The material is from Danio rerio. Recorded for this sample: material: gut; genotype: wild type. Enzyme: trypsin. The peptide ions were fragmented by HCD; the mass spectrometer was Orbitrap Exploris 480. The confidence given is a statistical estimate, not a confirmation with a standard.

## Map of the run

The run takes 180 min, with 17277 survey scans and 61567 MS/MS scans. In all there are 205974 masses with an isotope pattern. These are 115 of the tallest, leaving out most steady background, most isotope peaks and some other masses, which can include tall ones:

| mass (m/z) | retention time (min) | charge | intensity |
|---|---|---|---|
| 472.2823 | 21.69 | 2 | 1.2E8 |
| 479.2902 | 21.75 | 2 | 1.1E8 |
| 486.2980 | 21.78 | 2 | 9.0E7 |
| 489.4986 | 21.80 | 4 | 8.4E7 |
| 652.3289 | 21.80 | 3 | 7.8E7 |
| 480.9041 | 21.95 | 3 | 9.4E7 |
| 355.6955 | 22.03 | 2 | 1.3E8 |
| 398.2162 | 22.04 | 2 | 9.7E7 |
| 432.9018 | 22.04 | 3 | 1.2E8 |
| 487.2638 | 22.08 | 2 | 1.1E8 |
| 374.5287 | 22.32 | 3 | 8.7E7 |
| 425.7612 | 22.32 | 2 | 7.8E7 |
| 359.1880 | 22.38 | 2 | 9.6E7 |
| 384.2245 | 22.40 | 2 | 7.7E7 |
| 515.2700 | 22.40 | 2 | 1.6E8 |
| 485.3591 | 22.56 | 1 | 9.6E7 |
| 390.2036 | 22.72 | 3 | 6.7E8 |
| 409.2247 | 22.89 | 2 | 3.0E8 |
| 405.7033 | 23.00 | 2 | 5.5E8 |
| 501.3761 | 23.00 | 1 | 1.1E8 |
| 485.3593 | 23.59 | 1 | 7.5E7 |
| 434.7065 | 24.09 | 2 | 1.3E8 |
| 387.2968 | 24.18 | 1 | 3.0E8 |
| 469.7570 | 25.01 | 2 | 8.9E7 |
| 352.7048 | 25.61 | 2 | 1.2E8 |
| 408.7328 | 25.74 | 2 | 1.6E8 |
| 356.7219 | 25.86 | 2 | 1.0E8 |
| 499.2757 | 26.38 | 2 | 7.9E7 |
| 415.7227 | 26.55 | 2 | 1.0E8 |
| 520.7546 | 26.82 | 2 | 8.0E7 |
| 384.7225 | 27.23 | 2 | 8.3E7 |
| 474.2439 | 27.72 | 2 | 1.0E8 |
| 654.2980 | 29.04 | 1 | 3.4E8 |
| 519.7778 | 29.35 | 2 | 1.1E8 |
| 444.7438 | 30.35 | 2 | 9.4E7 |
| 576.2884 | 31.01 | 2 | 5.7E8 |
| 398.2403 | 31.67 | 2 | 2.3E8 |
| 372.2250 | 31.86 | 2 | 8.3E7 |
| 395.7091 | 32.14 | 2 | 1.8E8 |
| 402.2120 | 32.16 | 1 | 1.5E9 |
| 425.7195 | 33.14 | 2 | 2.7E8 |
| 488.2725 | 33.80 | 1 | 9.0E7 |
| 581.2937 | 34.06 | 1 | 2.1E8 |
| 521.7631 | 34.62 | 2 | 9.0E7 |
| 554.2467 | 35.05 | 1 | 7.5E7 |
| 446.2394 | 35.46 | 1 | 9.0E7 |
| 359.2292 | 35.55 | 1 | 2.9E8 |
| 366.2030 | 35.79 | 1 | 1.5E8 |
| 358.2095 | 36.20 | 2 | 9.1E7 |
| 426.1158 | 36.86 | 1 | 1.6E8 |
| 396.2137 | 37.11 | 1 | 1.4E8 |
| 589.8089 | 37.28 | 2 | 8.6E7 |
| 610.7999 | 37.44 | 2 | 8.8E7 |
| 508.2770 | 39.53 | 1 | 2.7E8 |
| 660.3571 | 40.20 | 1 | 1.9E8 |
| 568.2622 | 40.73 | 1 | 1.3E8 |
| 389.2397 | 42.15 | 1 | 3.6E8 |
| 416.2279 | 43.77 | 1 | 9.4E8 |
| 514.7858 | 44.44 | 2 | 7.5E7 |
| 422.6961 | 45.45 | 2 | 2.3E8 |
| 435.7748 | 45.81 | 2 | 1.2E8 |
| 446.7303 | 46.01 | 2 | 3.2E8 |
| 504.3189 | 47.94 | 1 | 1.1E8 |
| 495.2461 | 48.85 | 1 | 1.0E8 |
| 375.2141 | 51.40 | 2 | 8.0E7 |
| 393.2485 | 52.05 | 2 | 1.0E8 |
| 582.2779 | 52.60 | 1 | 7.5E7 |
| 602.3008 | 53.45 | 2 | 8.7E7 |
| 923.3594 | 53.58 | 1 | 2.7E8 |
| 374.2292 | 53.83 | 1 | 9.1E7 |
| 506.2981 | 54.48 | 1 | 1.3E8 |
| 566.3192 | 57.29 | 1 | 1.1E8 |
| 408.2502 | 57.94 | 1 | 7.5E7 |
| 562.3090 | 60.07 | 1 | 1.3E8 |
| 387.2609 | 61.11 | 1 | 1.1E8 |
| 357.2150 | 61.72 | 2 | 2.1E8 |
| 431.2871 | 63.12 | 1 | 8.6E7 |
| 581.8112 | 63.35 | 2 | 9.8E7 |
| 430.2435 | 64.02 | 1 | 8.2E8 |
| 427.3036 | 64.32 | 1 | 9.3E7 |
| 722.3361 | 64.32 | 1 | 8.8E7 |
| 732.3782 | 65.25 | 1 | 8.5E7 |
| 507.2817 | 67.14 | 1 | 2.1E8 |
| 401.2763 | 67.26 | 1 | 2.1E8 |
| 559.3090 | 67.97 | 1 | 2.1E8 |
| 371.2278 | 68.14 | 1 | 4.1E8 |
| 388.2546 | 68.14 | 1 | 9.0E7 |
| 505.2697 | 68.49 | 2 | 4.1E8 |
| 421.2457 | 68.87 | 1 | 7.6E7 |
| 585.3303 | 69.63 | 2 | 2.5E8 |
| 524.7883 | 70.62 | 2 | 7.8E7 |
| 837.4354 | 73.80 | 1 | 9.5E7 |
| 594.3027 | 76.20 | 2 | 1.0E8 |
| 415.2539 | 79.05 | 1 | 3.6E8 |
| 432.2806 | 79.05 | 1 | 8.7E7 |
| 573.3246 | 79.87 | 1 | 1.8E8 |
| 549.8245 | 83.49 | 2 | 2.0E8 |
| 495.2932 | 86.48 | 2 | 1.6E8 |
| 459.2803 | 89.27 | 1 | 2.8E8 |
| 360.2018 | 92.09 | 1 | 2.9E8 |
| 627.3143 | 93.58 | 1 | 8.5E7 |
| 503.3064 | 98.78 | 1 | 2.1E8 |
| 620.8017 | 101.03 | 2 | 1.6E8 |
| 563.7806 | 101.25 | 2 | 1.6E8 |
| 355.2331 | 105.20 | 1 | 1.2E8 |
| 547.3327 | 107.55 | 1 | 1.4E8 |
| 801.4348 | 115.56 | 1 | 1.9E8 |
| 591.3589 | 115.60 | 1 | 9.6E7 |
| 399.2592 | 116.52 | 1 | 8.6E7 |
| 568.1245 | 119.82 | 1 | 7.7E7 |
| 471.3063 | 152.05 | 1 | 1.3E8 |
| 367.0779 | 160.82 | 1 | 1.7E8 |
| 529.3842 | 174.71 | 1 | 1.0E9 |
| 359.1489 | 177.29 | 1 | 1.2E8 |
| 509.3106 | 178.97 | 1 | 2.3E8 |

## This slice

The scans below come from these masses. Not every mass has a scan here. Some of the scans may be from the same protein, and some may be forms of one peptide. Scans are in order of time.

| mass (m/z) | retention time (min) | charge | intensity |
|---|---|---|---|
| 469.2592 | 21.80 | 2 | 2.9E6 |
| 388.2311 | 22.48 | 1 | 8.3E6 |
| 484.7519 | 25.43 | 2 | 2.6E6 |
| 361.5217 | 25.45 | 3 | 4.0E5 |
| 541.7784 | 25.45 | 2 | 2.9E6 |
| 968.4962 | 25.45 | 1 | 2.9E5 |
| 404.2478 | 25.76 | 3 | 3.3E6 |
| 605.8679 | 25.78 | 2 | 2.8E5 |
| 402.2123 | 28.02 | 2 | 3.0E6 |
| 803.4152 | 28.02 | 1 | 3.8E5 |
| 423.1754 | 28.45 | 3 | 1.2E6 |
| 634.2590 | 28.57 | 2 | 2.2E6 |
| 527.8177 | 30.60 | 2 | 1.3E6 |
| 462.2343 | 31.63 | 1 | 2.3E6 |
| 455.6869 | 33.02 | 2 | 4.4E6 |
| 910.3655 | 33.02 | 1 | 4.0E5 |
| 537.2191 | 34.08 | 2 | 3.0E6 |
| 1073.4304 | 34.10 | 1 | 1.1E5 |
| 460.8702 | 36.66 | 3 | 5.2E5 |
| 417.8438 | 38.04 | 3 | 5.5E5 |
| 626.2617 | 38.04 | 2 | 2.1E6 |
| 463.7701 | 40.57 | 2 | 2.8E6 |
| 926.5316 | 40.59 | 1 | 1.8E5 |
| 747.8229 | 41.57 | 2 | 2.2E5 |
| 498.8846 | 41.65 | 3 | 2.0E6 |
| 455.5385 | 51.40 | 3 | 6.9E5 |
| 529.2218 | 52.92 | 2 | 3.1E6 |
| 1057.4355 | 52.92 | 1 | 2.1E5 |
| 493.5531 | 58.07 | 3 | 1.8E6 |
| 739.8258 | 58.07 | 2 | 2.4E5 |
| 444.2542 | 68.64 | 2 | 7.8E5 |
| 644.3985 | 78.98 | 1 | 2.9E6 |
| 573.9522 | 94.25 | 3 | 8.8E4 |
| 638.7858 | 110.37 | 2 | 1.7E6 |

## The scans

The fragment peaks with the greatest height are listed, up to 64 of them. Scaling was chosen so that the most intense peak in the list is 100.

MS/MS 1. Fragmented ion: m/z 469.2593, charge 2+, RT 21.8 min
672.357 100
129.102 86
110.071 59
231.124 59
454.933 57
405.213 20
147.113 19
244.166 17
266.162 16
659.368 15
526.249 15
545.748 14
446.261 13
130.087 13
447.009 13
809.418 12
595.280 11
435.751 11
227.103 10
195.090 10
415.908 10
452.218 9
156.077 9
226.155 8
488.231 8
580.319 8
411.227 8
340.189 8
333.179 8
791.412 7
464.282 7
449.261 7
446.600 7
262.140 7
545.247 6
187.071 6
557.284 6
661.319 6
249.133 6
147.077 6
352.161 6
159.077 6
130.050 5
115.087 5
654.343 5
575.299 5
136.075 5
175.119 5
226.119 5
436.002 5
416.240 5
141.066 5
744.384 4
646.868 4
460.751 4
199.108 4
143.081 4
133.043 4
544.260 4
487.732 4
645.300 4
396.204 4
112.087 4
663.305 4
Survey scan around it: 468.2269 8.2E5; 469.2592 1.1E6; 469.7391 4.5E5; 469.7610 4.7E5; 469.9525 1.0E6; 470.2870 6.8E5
Match: KHPELADK (prob. 0.99)
Protein: Ribosomal protein S10 (rps10, Q7T1J9)
Interpreted peaks: 147.113 [y1], 262.140 [y2], 333.179 [y3], 446.261 [y4], 575.299 [y5], 672.357 [y6], 809.418 [y7], 405.213 [y7^2+], 266.162 [b2], 791.412 [b7], 396.204 [b7^2+], 129.102 [y1-H2O], 130.087 [y1-NH3], 654.343 [y6-H2O], 249.133 [b2-NH3], 460.751 [precursor-NH3^2+], 340.189 [PEL internal], 411.227 [PELA internal], 526.249 [PELAD internal], 110.071 [imm(H)]

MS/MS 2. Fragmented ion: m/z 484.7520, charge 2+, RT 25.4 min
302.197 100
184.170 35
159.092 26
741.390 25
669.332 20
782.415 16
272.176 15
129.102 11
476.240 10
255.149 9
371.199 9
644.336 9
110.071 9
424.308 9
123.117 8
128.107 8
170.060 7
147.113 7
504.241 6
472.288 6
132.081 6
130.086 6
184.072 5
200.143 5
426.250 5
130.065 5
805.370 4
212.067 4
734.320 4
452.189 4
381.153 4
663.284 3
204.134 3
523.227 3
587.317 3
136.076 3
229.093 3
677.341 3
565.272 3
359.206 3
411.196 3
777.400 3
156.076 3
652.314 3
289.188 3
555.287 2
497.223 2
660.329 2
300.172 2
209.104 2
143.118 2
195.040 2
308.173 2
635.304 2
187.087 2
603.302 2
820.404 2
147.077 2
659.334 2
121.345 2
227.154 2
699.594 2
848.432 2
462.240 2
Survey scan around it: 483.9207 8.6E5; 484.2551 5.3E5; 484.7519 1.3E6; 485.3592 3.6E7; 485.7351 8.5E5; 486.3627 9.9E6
Match: WLNEHAAK (prob. 0.99)
Protein: adenosylhomocysteinase (ahcy, Q803T5)
Interpreted peaks: 147.113 [y1], 289.188 [y3], 426.250 [y4], 555.287 [y5], 669.332 [y6], 782.415 [y7], 300.172 [b2], 129.102 [y1-H2O], 130.086 [y1-NH3], 663.284 [b5-NH3], 734.320 [b6-NH3], 805.370 [b7-NH3], 272.176 [a2], 476.240 [precursor-NH3^2+], 381.153 [NEH internal], 452.189 [NEHA internal], 110.071 [imm(H)], 159.092 [imm(W)]

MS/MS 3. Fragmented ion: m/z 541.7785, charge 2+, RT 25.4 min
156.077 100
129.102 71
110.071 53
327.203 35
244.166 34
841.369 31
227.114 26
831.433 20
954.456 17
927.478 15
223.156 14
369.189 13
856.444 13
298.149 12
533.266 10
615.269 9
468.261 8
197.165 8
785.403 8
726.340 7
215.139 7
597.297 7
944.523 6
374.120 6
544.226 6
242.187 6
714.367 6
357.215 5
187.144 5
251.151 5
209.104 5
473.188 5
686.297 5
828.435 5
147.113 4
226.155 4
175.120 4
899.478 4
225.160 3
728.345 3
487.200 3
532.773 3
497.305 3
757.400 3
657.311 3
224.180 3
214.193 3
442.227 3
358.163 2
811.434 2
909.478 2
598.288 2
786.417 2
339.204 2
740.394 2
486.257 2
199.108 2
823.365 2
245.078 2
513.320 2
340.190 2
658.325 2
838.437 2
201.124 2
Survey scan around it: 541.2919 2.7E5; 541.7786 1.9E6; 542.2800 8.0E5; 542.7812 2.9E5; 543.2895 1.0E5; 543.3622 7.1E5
Match: KLDEEVAAAH (prob. 0.99)
Protein: adenosylhomocysteinase (ahcy, Q803T5)
Interpreted peaks: 156.077 [y1], 227.114 [y2], 298.149 [y3], 369.189 [y4], 468.261 [y5], 597.297 [y6], 726.340 [y7], 841.369 [y8], 954.456 [y9], 242.187 [b2], 357.215 [b3], 486.257 [b4], 714.367 [b6], 785.403 [b7], 856.444 [b8], 927.478 [b9], 209.104 [y2-H2O], 823.365 [y8-H2O], 224.180 [b2-H2O], 225.160 [b2-NH3], 339.204 [b3-H2O], 340.190 [b3-NH3], 838.437 [b8-H2O], 909.478 [b9-H2O], 214.193 [a2], 899.478 [a9], 532.773 [precursor-H2O^2+], 533.266 [precursor-NH3^2+], 245.078 [DE internal], 358.163 [LDE internal], 374.120 [DEE internal], 473.188 [DEEV internal], 110.071 [imm(H)]

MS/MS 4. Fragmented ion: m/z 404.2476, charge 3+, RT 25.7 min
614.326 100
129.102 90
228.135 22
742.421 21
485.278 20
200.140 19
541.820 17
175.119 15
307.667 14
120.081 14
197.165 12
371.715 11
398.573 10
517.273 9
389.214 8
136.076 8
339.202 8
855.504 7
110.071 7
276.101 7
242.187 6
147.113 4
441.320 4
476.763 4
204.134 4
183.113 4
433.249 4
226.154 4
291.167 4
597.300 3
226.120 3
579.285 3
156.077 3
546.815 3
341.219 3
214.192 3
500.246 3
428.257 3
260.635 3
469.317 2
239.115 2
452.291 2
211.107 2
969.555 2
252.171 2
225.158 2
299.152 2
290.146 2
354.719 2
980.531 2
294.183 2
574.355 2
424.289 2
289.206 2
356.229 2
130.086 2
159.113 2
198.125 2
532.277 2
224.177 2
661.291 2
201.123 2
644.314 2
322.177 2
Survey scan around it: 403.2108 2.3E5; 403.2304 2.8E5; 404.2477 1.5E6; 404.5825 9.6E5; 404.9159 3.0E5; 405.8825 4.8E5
Match: KINIKPQVDR (prob. 0.99)
Protein: adenosylhomocysteinase (ahcy, Q803T5)
Interpreted peaks: 175.119 [y1], 290.146 [y2], 389.214 [y3], 517.273 [y4], 614.326 [y5], 307.667 [y5^2+], 742.421 [y6], 371.715 [y6^2+], 855.504 [y7], 428.257 [y7^2+], 969.555 [y8], 485.278 [y8^2+], 541.820 [y9^2+], 242.187 [b2], 356.229 [b3], 469.317 [b4], 500.246 [y4-NH3], 597.300 [y5-NH3], 299.152 [y5-NH3^2+], 476.763 [y8-NH3^2+], 224.177 [b2-H2O], 225.158 [b2-NH3], 339.202 [b3-NH3], 452.291 [b4-NH3], 226.154 [b4-H2O^2+], 214.192 [a2], 441.320 [a4], 398.573 [precursor-NH3^3+], 198.125 [PQ-CO internal], 200.140 [IN-CO internal], 226.120 [PQ internal], 228.135 [IN internal], 341.219 [INI internal]

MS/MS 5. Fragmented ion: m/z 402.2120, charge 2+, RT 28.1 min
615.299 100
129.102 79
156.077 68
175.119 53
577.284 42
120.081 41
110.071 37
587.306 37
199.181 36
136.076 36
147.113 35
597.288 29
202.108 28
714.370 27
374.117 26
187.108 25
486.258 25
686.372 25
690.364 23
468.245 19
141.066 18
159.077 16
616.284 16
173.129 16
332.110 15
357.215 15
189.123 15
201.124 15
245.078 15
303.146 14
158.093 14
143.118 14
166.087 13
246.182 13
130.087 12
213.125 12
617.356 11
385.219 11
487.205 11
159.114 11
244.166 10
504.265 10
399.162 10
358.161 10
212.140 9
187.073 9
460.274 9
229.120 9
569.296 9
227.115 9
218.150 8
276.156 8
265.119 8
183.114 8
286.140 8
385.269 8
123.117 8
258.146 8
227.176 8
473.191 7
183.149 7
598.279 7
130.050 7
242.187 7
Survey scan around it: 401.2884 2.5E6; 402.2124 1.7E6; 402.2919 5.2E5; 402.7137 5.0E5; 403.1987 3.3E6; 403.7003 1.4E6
Relative to scan 3, the neutral mass is about 279.13 Da lighter. The peaks in common include scan 3's b2, b3, b4 and b6. Moved by the same mass: that scan's y5 to 189.123 (y2 here).
Match: KLDEEVA (prob. 0.95)
Protein: adenosylhomocysteinase (ahcy, Q803T5)
Interpreted peaks: 189.123 [y2], 242.187 [b2], 357.215 [b3], 486.258 [b4], 615.299 [b5], 714.370 [b6], 468.245 [b4-H2O], 597.288 [b5-H2O], 598.279 [b5-NH3], 587.306 [a5], 686.372 [a6]

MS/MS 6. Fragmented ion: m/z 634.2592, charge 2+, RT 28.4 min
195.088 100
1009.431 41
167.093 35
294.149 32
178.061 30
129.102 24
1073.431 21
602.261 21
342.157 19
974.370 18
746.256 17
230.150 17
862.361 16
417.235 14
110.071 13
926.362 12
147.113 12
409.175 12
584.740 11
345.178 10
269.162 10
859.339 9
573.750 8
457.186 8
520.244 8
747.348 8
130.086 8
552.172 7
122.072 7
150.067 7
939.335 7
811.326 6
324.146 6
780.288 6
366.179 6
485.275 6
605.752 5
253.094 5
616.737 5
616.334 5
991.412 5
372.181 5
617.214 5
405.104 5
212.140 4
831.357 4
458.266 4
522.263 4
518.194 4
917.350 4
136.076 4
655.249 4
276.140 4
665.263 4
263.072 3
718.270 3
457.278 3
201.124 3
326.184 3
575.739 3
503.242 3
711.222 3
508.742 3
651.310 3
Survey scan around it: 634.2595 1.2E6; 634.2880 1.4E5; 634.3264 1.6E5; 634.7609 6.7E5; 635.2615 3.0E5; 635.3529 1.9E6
Match: GHFDC[Carbamidomethyl]EIDM[Oxidation]K (prob. 0.99)
Protein: adenosylhomocysteinase (ahcy, Q803T5)
Interpreted peaks: 147.113 [y1], 294.149 [y2], 409.175 [y3], 522.263 [y4], 651.310 [y5], 811.326 [y6], 926.362 [y7], 1073.431 [y8], 605.752 [y9^2+], 195.088 [b2], 342.157 [b3], 457.186 [b4], 617.214 [b5], 746.256 [b6], 859.339 [b7], 974.370 [b8], 129.102 [y1-H2O], 130.086 [y1-NH3], 230.150 [y2-CH4SO], 276.140 [y2-H2O], 345.178 [y3-CH4SO], 862.361 [y7-CH4SO], 1009.431 [y8-CH4SO], 573.750 [y9-CH4SO^2+], 324.146 [b3-H2O], 167.093 [a2], 602.261 [precursor-CH4SO^2+], 263.072 [DM[Oxidation] internal], 518.194 [DC[Carbamidomethyl]EI internal], 110.071 [imm(H)]

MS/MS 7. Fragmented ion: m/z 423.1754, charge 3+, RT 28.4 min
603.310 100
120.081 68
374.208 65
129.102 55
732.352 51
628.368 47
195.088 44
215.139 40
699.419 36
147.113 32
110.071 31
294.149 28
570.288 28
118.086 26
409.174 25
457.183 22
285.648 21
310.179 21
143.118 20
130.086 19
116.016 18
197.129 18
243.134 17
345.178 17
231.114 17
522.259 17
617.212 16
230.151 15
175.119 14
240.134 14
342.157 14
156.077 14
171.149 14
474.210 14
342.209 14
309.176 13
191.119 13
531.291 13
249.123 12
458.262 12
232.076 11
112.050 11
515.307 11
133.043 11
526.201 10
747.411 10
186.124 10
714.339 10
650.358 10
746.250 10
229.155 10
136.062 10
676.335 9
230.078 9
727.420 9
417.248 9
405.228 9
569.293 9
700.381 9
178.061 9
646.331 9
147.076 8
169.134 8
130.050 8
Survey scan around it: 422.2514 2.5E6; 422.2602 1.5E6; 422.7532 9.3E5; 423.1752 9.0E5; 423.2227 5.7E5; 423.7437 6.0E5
Same neutral mass as scan 6, in a different charge state and at about the same time. Shared peaks include that scan's b3, b4, b5, b6, y1, y2, y3 and y4.
Match: GHFDC[Carbamidomethyl]EIDM[Oxidation]K (prob. 0.99)
Protein: adenosylhomocysteinase (ahcy, Q803T5)
Interpreted peaks: 147.113 [y1], 294.149 [y2], 409.174 [y3], 522.259 [y4], 195.088 [b2], 342.157 [b3], 457.183 [b4], 617.212 [b5], 746.250 [b6], 129.102 [y1-H2O], 130.086 [y1-NH3], 230.151 [y2-CH4SO], 345.178 [y3-CH4SO], 458.262 [y4-CH4SO], 110.071 [imm(H)], 120.081 [imm(F)], 133.043 [imm(C(cam))]

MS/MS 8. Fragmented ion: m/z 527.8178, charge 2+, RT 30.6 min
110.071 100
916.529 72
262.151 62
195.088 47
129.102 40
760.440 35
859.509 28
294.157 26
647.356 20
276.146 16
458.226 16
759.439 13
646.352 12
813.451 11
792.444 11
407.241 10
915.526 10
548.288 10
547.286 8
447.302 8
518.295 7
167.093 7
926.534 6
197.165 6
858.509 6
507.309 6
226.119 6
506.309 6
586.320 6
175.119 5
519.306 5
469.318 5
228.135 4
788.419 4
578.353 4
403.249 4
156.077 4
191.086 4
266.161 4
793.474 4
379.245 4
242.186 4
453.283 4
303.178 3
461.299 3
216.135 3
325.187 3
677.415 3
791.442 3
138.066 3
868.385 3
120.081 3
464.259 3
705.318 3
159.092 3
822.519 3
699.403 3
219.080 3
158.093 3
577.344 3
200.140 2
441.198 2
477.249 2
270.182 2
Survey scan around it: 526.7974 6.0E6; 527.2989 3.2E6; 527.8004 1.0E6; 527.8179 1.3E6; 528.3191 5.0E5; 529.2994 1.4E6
Against scan 4, this peptide measures about 156.10 Da lighter. Shared peaks include that scan's b2 and b4. Shifted by that mass: scan 4's y5 to 458.226 (y4 here), y6 to 586.320 (y5 here), y7 to 699.403 (y6 here), y8 to 813.451 (y7 here).
Match: KINIKPQVD (prob. 0.90)
Protein: adenosylhomocysteinase (ahcy, Q803T5)
Interpreted peaks: 458.226 [y4], 586.320 [y5], 699.403 [y6], 813.451 [y7], 926.534 [y8], 242.186 [b2], 469.318 [b4], 822.519 [b7], 461.299 [b8^2+], 441.198 [y4-NH3], 403.249 [b7-NH3^2+], 519.306 [precursor-NH3^2+]

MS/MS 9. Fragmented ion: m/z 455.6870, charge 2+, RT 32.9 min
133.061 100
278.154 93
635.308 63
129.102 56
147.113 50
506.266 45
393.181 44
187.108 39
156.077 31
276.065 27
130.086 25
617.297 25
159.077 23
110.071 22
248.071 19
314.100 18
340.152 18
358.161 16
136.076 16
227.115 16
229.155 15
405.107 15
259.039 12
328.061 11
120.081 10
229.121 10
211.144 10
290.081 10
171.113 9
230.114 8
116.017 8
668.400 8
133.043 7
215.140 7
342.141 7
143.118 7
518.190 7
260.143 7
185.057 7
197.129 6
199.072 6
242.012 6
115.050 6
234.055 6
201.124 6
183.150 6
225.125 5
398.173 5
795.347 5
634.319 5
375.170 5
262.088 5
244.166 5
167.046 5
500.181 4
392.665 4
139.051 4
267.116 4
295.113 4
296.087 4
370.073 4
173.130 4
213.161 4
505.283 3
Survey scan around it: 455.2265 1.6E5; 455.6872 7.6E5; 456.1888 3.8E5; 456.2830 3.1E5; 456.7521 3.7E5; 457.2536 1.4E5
Match: DC[Carbamidomethyl]EIDMK (prob. 0.99)
Protein: adenosylhomocysteinase (ahcy, Q803T5)
Interpreted peaks: 147.113 [y1], 278.154 [y2], 393.181 [y3], 506.266 [y4], 635.308 [y5], 398.173 [y6^2+], 276.065 [b2], 405.107 [b3], 518.190 [b4], 129.102 [y1-H2O], 130.086 [y1-NH3], 260.143 [y2-H2O], 375.170 [y3-H2O], 617.297 [y5-H2O], 500.181 [b4-H2O], 248.071 [a2], 201.124 [ID-CO internal], 229.121 [ID internal], 262.088 [C[Carbamidomethyl]E-CO internal], 290.081 [C[Carbamidomethyl]E internal], 340.152 [EID-H2O internal], 358.161 [EID internal], 133.043 [imm(C(cam))]

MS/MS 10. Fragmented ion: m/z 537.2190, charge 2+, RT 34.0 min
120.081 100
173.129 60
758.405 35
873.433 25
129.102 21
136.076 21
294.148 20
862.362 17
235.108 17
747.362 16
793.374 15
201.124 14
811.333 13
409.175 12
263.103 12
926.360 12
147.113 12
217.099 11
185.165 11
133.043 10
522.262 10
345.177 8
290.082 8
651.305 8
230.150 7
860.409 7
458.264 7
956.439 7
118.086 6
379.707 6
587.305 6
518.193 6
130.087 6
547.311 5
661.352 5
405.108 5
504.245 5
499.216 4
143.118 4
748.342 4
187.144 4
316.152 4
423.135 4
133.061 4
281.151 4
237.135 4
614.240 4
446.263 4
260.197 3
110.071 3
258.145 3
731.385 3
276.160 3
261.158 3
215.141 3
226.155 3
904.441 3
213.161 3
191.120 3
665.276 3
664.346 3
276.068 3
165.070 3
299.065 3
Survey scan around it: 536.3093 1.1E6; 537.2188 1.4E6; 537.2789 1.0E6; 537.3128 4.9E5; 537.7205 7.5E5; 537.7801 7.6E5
Compared with scan 6, the neutral mass is about 194.08 Da lighter. Shared peaks include that scan's y1, y2, y3, y4, y5, y6 and y7. Shifted by that mass: that scan's b4 to 263.103 (b2 here), b5 to 423.135 (b3 here).
Match: FDC[Carbamidomethyl]EIDM[Oxidation]K (prob. 0.99)
Protein: adenosylhomocysteinase (ahcy, Q803T5)
Interpreted peaks: 147.113 [y1], 294.148 [y2], 409.175 [y3], 522.262 [y4], 651.305 [y5], 811.333 [y6], 926.360 [y7], 263.103 [b2], 423.135 [b3], 129.102 [y1-H2O], 130.087 [y1-NH3], 230.150 [y2-CH4SO], 345.177 [y3-CH4SO], 458.264 [y4-CH4SO], 504.245 [y4-H2O], 587.305 [y5-CH4SO], 862.362 [y7-CH4SO], 235.108 [a2], 405.108 [DC[Carbamidomethyl]E internal], 518.193 [DC[Carbamidomethyl]EI internal], 120.081 [imm(F)], 133.043 [imm(C(cam))]

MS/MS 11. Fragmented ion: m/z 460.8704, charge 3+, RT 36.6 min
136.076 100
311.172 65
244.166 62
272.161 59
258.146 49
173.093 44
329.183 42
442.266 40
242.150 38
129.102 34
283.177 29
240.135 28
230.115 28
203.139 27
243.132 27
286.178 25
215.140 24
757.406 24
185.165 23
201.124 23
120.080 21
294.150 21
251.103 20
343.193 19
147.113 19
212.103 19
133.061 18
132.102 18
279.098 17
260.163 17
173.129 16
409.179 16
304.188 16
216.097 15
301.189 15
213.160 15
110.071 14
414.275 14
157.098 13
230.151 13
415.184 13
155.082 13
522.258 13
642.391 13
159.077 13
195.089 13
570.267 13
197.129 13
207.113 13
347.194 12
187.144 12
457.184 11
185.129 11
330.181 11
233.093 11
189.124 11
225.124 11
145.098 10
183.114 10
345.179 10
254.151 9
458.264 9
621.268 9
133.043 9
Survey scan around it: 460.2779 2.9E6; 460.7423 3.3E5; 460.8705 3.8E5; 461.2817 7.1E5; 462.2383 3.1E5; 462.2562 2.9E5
Compared with scan 7, this peptide measures about 113.09 Da heavier. Shared peaks include that scan's y1, y2, y3 and y4. Shifted by that mass: that scan's b4 to 570.267 (b5 here).
Match: IGHFDC[Carbamidomethyl]EIDM[Oxidation]K (prob. 0.75) or anything else (prob. 0.25)
Protein: adenosylhomocysteinase (ahcy, Q803T5), if the peptide is right
Interpreted peaks: 147.113 [y1], 294.150 [y2], 409.179 [y3], 522.258 [y4], 570.267 [b5], 129.102 [y1-H2O], 230.151 [y2-CH4SO], 345.179 [y3-CH4SO], 458.264 [y4-CH4SO], 110.071 [imm(H)], 120.080 [imm(F)], 133.043 [imm(C(cam))]

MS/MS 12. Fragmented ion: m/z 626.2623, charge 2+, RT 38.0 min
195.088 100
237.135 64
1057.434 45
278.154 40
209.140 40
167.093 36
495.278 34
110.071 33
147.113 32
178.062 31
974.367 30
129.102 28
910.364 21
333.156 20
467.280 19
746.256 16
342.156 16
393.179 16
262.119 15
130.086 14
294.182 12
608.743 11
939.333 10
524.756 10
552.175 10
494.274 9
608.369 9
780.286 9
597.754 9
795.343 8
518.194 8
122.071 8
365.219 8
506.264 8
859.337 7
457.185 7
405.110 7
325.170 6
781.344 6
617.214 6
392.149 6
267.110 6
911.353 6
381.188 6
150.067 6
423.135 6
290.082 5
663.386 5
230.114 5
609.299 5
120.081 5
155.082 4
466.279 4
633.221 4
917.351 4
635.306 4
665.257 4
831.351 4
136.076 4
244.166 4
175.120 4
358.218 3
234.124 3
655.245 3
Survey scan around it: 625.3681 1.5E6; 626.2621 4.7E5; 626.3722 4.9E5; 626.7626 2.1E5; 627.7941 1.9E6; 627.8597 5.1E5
Against scan 6, the neutral mass is about 15.99 Da lighter. The peaks in common include that scan's b2, b3, b4, b5, b6, b7, b8 and y1. Moved by the same mass: scan 6's y2 to 278.154, y3 to 393.179, y4 to 506.264, y5 to 635.306, y6 to 795.343.
Match: GHFDC[Carbamidomethyl]EIDMK (prob. 0.99)
Protein: adenosylhomocysteinase (ahcy, Q803T5)
Interpreted peaks: 147.113 [y1], 278.154 [y2], 393.179 [y3], 506.264 [y4], 635.306 [y5], 795.343 [y6], 910.364 [y7], 1057.434 [y8], 597.754 [y9^2+], 195.088 [b2], 342.156 [b3], 457.185 [b4], 617.214 [b5], 746.256 [b6], 859.337 [b7], 974.367 [b8], 129.102 [y1-H2O], 130.086 [y1-NH3], 167.093 [a2], 831.351 [a7], 290.082 [C[Carbamidomethyl]E internal], 405.110 [DC[Carbamidomethyl]E internal], 423.135 [FDC[Carbamidomethyl] internal], 518.194 [DC[Carbamidomethyl]EI internal], 552.175 [FDC[Carbamidomethyl]E internal], 110.071 [imm(H)], 120.081 [imm(F)]

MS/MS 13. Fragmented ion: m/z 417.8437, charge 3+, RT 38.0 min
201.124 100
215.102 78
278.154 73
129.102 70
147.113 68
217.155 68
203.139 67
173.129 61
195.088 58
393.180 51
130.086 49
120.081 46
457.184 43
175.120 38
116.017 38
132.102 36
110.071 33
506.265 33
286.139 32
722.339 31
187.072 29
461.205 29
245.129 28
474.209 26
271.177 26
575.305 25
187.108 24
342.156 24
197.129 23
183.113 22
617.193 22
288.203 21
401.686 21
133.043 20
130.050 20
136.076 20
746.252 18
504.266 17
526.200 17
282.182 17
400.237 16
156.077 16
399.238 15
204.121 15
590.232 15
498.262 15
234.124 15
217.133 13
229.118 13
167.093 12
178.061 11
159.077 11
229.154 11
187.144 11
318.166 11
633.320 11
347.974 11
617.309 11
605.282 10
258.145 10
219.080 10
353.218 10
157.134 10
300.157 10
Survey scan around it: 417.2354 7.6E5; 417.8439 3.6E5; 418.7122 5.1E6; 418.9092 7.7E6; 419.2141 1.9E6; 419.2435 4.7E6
Same neutral mass as scan 12, in a different charge state and at about the same time. Shared peaks include that scan's b2, b3, b4, b6, y1, y2, y3 and y4.
Match: GHFDC[Carbamidomethyl]EIDMK (prob. 0.99)
Protein: adenosylhomocysteinase (ahcy, Q803T5)
Interpreted peaks: 147.113 [y1], 278.154 [y2], 393.180 [y3], 506.265 [y4], 195.088 [b2], 342.156 [b3], 457.184 [b4], 746.252 [b6], 129.102 [y1-H2O], 130.086 [y1-NH3], 167.093 [a2], 110.071 [imm(H)], 120.081 [imm(F)], 133.043 [imm(C(cam))]

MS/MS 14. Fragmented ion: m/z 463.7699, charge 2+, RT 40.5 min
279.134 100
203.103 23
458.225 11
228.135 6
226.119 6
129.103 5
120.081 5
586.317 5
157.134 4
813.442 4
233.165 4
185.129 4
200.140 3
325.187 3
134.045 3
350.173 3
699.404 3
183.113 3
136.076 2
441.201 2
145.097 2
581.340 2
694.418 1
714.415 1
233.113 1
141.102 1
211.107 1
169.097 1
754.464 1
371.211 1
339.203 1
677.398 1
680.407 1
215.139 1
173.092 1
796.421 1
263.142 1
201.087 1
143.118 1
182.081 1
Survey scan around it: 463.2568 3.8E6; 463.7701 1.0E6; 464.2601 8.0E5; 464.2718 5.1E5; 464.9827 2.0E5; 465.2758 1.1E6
Compared with scan 8, the neutral mass is about 128.10 Da lighter. Shared peaks include scan 8's y4, y5, y6 and y7. Shifted by that mass: that scan's b7 to 694.418 (b6 here).
Match: INIKPQVD (prob. 0.99)
Protein: adenosylhomocysteinase (ahcy, Q803T5)
Interpreted peaks: 134.045 [y1], 233.113 [y2], 458.225 [y4], 586.317 [y5], 699.404 [y6], 813.442 [y7], 228.135 [b2], 694.418 [b6], 441.201 [y4-NH3], 796.421 [y7-NH3], 211.107 [b2-NH3], 677.398 [b6-NH3], 339.203 [b6-NH3^2+], 200.140 [a2], 325.187 [PQV internal]

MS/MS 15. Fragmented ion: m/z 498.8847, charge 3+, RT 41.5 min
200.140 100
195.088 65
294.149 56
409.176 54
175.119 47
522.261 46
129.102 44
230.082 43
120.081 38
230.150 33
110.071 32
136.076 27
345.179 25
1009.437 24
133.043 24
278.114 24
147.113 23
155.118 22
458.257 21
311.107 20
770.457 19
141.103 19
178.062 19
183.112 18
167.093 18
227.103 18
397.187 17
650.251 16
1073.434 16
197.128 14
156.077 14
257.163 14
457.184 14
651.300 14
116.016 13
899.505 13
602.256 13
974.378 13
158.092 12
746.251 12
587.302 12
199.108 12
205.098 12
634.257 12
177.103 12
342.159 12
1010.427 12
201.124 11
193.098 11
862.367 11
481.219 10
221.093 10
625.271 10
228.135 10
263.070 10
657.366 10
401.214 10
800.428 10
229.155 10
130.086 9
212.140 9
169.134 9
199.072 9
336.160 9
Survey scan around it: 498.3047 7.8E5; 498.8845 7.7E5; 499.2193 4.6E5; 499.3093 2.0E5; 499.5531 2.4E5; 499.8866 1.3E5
Compared with scan 7, the neutral mass is about 227.13 Da heavier. Shared peaks include that scan's y1, y2, y3 and y4.
Match: NIGHFDC[Carbamidomethyl]EIDM[Oxidation]K (prob. 0.99)
Protein: adenosylhomocysteinase (ahcy, Q803T5)
Interpreted peaks: 147.113 [y1], 294.149 [y2], 409.176 [y3], 522.261 [y4], 651.300 [y5], 1073.434 [y8], 634.257 [y10^2+], 228.135 [b2], 129.102 [y1-H2O], 130.086 [y1-NH3], 230.150 [y2-CH4SO], 345.179 [y3-CH4SO], 587.302 [y5-CH4SO], 862.367 [y7-CH4SO], 1009.437 [y8-CH4SO], 602.256 [y10-CH4SO^2+], 200.140 [a2], 257.163 [a3], 342.159 [GHF internal], 457.184 [GHFD internal], 110.071 [imm(H)], 120.081 [imm(F)], 133.043 [imm(C(cam))]

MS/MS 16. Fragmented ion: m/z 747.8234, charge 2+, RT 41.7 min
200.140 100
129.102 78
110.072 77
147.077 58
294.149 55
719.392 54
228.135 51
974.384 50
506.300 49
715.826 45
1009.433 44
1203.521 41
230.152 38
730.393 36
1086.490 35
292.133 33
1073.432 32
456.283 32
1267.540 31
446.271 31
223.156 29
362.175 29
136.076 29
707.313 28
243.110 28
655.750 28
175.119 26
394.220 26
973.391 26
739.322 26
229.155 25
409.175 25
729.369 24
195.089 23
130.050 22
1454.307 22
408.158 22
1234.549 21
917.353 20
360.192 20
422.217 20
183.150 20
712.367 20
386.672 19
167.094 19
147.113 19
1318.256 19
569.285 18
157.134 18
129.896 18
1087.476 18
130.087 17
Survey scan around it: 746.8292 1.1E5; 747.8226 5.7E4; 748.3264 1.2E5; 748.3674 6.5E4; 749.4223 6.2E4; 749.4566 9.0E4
The same neutral mass as scan 15, at another charge and at about the same time. The peaks in common include scan 15's b2, y1, y2, y3 and y8.
Match: NIGHFDC[Carbamidomethyl]EIDM[Oxidation]K (prob. 0.99)
Protein: adenosylhomocysteinase (ahcy, Q803T5)
Interpreted peaks: 147.113 [y1], 294.149 [y2], 409.175 [y3], 1073.432 [y8], 228.135 [b2], 422.217 [b4], 569.285 [b5], 973.391 [b8], 129.102 [y1-H2O], 130.087 [y1-NH3], 230.152 [y2-CH4SO], 1009.433 [y8-CH4SO], 1203.521 [y10-CH4SO], 200.140 [a2], 394.220 [a4], 715.826 [precursor-CH4SO^2+], 110.072 [imm(H)]

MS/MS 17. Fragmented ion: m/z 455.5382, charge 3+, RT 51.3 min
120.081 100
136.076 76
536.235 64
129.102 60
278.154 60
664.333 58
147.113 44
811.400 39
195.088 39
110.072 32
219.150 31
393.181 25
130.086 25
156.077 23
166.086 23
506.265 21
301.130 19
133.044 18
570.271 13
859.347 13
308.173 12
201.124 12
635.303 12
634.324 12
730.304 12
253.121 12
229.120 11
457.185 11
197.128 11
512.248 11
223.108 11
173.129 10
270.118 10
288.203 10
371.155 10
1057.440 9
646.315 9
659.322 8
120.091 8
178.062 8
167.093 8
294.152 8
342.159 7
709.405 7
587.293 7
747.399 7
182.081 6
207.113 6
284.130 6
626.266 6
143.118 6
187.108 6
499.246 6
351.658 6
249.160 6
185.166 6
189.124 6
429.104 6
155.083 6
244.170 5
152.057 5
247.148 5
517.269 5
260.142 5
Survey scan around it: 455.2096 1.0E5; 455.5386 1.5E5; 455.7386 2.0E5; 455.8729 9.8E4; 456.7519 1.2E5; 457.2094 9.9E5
Relative to scan 12, this peptide measures about 113.08 Da heavier. The peaks in common include that scan's y1, y2, y3, y4, y5 and y8. Shifted by that mass: that scan's b2 to 308.173 (b3 here), b4 to 570.271 (b5 here), b5 to 730.304 (b6 here), b6 to 859.347 (b7 here).
Match: IGHFDC[Carbamidomethyl]EIDMK (prob. 0.99)
Protein: adenosylhomocysteinase (ahcy, Q803T5)
Interpreted peaks: 147.113 [y1], 278.154 [y2], 393.181 [y3], 506.265 [y4], 635.303 [y5], 1057.440 [y8], 626.266 [y10^2+], 308.173 [b3], 570.271 [b5], 730.304 [b6], 859.347 [b7], 129.102 [y1-H2O], 130.086 [y1-NH3], 260.142 [y2-H2O], 143.118 [a2], 342.159 [GHF internal], 457.185 [GHFD internal], 110.072 [imm(H)], 120.081 [imm(F)], 133.044 [imm(C(cam))]

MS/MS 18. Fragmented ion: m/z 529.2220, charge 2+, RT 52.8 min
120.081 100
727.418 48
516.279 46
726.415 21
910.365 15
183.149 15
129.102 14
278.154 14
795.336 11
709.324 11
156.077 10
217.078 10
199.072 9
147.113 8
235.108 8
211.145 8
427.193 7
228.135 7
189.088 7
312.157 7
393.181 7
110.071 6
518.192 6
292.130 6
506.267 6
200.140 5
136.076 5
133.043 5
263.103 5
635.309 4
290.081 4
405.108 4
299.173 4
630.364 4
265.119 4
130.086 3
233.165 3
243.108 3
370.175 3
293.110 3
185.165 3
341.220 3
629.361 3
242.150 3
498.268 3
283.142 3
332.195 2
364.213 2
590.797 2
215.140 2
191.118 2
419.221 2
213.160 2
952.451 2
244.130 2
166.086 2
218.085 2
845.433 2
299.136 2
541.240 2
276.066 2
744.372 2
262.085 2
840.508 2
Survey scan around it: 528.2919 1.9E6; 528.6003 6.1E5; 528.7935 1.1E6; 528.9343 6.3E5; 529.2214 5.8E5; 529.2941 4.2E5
Compared with scan 10, this peptide measures about 15.99 Da lighter. Recurring here: that scan's b2 and y1. Moved by the same mass: scan 10's y2 to 278.154, y3 to 393.181, y4 to 506.267, y5 to 635.309, y6 to 795.336.
Match: FDC[Carbamidomethyl]EIDMK (prob. 0.99)
Protein: adenosylhomocysteinase (ahcy, Q803T5)
Interpreted peaks: 147.113 [y1], 278.154 [y2], 393.181 [y3], 506.267 [y4], 635.309 [y5], 795.336 [y6], 910.365 [y7], 263.103 [b2], 129.102 [y1-H2O], 130.086 [y1-NH3], 235.108 [a2], 405.108 [DC[Carbamidomethyl]E internal], 518.192 [DC[Carbamidomethyl]EI internal], 120.081 [imm(F)], 133.043 [imm(C(cam))]

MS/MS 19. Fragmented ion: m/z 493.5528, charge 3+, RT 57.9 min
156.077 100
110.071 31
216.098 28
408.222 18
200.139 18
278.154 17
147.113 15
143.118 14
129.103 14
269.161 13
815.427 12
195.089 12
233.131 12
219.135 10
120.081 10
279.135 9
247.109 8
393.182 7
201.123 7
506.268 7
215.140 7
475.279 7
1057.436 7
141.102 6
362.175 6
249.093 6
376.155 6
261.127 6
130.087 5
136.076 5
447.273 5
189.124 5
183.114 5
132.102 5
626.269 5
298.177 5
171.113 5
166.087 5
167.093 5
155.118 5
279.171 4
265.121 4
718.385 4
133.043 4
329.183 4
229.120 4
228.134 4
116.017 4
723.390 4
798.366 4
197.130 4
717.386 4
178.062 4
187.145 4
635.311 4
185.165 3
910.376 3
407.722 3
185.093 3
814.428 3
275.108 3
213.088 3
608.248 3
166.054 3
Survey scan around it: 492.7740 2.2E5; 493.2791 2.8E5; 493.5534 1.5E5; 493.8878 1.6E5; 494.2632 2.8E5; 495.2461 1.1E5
Compared with scan 16, this peptide measures about 16.00 Da lighter. Shared peaks include scan 16's b2 and y1. Shifted by that mass: scan 16's y2 to 278.154, y3 to 393.182, y8 to 1057.436.
Match: NIGHFDC[Carbamidomethyl]EIDMK (prob. 0.99)
Protein: adenosylhomocysteinase (ahcy, Q803T5)
Interpreted peaks: 147.113 [y1], 278.154 [y2], 393.182 [y3], 506.268 [y4], 635.311 [y5], 910.376 [y7], 1057.436 [y8], 626.269 [y10^2+], 228.134 [b2], 129.103 [y1-H2O], 130.087 [y1-NH3], 261.127 [y2-NH3], 376.155 [y3-NH3], 200.139 [a2], 110.071 [imm(H)], 120.081 [imm(F)], 133.043 [imm(C(cam))]

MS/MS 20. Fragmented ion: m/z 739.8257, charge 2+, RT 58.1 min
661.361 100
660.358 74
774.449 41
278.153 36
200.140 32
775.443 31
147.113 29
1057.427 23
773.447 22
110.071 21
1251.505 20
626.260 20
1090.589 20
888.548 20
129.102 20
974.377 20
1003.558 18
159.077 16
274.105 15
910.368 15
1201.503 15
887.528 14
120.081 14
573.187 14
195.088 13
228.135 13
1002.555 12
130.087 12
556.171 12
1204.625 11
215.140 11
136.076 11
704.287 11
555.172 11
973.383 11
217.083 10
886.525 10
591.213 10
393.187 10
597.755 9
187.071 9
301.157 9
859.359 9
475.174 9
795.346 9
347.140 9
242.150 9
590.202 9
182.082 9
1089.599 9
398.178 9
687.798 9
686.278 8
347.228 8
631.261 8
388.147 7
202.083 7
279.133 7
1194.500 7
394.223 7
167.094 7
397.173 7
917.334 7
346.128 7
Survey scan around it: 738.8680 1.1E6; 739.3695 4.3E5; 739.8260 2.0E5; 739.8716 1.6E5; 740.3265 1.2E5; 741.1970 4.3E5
The same neutral mass as scan 19, at another charge and at about the same time. Recurring here: that scan's b2, y1, y2, y3, y7, y8 and y10^2+.
Match: NIGHFDC[Carbamidomethyl]EIDMK (prob. 0.99)
Protein: adenosylhomocysteinase (ahcy, Q803T5)
Interpreted peaks: 147.113 [y1], 278.153 [y2], 393.187 [y3], 795.346 [y6], 398.178 [y6^2+], 910.368 [y7], 1057.427 [y8], 1194.500 [y9], 597.755 [y9^2+], 1251.505 [y10], 626.260 [y10^2+], 228.135 [b2], 973.383 [b8], 1201.503 [b10], 129.102 [y1-H2O], 130.087 [y1-NH3], 200.140 [a2], 110.071 [imm(H)], 120.081 [imm(F)]

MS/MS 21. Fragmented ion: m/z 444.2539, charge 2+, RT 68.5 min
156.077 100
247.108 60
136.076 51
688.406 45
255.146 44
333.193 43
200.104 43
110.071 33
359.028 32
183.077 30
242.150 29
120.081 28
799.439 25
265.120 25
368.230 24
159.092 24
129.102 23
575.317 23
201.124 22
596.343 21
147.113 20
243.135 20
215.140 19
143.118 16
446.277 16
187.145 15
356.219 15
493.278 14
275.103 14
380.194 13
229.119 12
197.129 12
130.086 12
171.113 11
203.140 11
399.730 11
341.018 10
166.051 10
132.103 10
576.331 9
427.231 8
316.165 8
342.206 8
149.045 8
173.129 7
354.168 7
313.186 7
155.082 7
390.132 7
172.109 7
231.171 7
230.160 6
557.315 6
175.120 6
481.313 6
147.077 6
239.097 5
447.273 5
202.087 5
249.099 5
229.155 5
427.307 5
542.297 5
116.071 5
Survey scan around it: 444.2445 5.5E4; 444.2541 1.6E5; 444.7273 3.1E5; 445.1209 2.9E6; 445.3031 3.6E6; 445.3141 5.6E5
Match: AQIELWK (prob. 0.99)
Protein: adenosylhomocysteinase (ahcy, Q803T5)
Interpreted peaks: 147.113 [y1], 333.193 [y2], 446.277 [y3], 575.317 [y4], 688.406 [y5], 200.104 [b2], 313.186 [b3], 129.102 [y1-H2O], 130.086 [y1-NH3], 316.165 [y2-NH3], 557.315 [y4-H2O], 799.439 [y6-NH3], 399.730 [y6-H2O^2+], 183.077 [b2-NH3], 172.109 [a2], 356.219 [IEL internal], 542.297 [IELW internal], 159.092 [imm(W)]

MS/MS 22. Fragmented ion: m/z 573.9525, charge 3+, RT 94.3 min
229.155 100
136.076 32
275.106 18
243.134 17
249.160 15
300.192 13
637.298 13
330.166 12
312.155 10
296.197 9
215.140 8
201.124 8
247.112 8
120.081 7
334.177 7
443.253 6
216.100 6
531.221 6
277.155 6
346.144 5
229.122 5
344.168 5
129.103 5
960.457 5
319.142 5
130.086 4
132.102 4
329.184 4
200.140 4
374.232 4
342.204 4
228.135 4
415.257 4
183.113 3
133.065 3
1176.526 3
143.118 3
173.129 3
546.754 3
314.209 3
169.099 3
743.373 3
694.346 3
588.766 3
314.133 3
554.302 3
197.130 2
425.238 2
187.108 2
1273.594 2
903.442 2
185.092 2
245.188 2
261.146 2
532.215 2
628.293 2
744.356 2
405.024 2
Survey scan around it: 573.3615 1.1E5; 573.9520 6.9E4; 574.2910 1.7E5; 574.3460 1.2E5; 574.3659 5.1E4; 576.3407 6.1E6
Match: YLGLPSEGPFKPDHY (prob. 0.99)
Protein: adenosylhomocysteinase (ahcy, Q803T5)
Interpreted peaks: 319.142 [y2], 531.221 [y4], 330.166 [y5^2+], 903.442 [y7], 960.457 [y8], 1176.526 [y10], 588.766 [y10^2+], 1273.594 [y11], 637.298 [y11^2+], 277.155 [b2], 334.177 [b3], 628.293 [y11-H2O^2+], 249.160 [a2], 314.133 [PSE internal], 120.081 [imm(F)], 136.076 [imm(Y)]

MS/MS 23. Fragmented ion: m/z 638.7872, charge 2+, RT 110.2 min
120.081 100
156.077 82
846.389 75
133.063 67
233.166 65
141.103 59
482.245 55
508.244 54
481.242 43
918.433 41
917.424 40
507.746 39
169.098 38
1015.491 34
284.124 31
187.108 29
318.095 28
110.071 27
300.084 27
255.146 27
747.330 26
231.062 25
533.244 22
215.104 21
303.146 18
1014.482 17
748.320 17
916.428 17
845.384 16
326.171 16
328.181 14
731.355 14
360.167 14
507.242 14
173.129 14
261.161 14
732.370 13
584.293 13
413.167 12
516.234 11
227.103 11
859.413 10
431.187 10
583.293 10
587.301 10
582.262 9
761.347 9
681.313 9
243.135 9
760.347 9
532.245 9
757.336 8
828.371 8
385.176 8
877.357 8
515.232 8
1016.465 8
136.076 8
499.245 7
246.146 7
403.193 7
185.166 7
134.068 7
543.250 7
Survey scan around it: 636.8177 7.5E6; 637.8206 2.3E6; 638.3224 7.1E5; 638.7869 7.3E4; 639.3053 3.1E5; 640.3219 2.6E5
Match: DDSIVC[Carbamidomethyl]NIGHF (prob. 0.99)
Protein: adenosylhomocysteinase (ahcy, Q803T5)
Interpreted peaks: 303.146 [y2], 360.167 [y3], 587.301 [y5], 747.330 [y6], 846.389 [y7], 231.062 [b2], 318.095 [b3], 300.084 [b3-H2O], 413.167 [b4-H2O], 110.071 [imm(H)], 120.081 [imm(F)]

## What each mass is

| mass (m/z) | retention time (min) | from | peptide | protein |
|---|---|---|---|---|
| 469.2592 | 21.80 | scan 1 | KHPELADK | rps10 |
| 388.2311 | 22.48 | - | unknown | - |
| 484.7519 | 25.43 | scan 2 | WLNEHAAK | ahcy |
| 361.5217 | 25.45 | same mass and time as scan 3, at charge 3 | KLDEEVAAAH | ahcy |
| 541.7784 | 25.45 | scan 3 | KLDEEVAAAH | ahcy |
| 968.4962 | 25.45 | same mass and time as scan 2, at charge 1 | WLNEHAAK | ahcy |
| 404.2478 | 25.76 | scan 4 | KINIKPQVDR | ahcy |
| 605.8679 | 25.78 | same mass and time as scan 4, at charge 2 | KINIKPQVDR | ahcy |
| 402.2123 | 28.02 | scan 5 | KLDEEVA | ahcy |
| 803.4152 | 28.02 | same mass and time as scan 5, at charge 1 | KLDEEVA | ahcy |
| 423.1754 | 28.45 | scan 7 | GHFDC[Carbamidomethyl]EIDM[Oxidation]K | ahcy |
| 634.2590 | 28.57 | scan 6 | GHFDC[Carbamidomethyl]EIDM[Oxidation]K | ahcy |
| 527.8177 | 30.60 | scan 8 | KINIKPQVD | ahcy |
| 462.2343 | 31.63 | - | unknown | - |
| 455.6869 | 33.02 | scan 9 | DC[Carbamidomethyl]EIDMK | ahcy |
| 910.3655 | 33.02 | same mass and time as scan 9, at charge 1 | DC[Carbamidomethyl]EIDMK | ahcy |
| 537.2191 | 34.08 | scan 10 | FDC[Carbamidomethyl]EIDM[Oxidation]K | ahcy |
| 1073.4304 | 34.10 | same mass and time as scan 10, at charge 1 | FDC[Carbamidomethyl]EIDM[Oxidation]K | ahcy |
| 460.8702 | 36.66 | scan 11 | IGHFDC[Carbamidomethyl]EIDM[Oxidation]K (uncertain) | ahcy, if the peptide is right |
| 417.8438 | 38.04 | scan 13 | GHFDC[Carbamidomethyl]EIDMK | ahcy |
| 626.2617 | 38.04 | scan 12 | GHFDC[Carbamidomethyl]EIDMK | ahcy |
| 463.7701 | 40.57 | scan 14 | INIKPQVD | ahcy |
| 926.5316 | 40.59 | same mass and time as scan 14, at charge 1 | INIKPQVD | ahcy |
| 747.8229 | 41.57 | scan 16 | NIGHFDC[Carbamidomethyl]EIDM[Oxidation]K | ahcy |
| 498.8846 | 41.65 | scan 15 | NIGHFDC[Carbamidomethyl]EIDM[Oxidation]K | ahcy |
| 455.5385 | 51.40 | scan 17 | IGHFDC[Carbamidomethyl]EIDMK | ahcy |
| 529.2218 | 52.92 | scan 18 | FDC[Carbamidomethyl]EIDMK | ahcy |
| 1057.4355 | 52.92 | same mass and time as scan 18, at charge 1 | FDC[Carbamidomethyl]EIDMK | ahcy |
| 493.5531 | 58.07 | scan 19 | NIGHFDC[Carbamidomethyl]EIDMK | ahcy |
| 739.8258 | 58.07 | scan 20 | NIGHFDC[Carbamidomethyl]EIDMK | ahcy |
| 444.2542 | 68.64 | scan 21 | AQIELWK | ahcy |
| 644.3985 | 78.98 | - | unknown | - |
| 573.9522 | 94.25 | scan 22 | YLGLPSEGPFKPDHY | ahcy |
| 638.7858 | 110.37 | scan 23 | DDSIVC[Carbamidomethyl]NIGHF | ahcy |

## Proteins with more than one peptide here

- Scans 2, 3, 4, 5, 6, 7, 8, 9, 10, 12, 13, 14, 15, 16, 17, 18, 19, 20, 21, 22 and 23: 14 peptides of adenosylhomocysteinase (ahcy, Q803T5). These scans cover residues 293-328, 369-375, 390-399 and 417-431 of its 433 residues. Scan 11 may belong here too.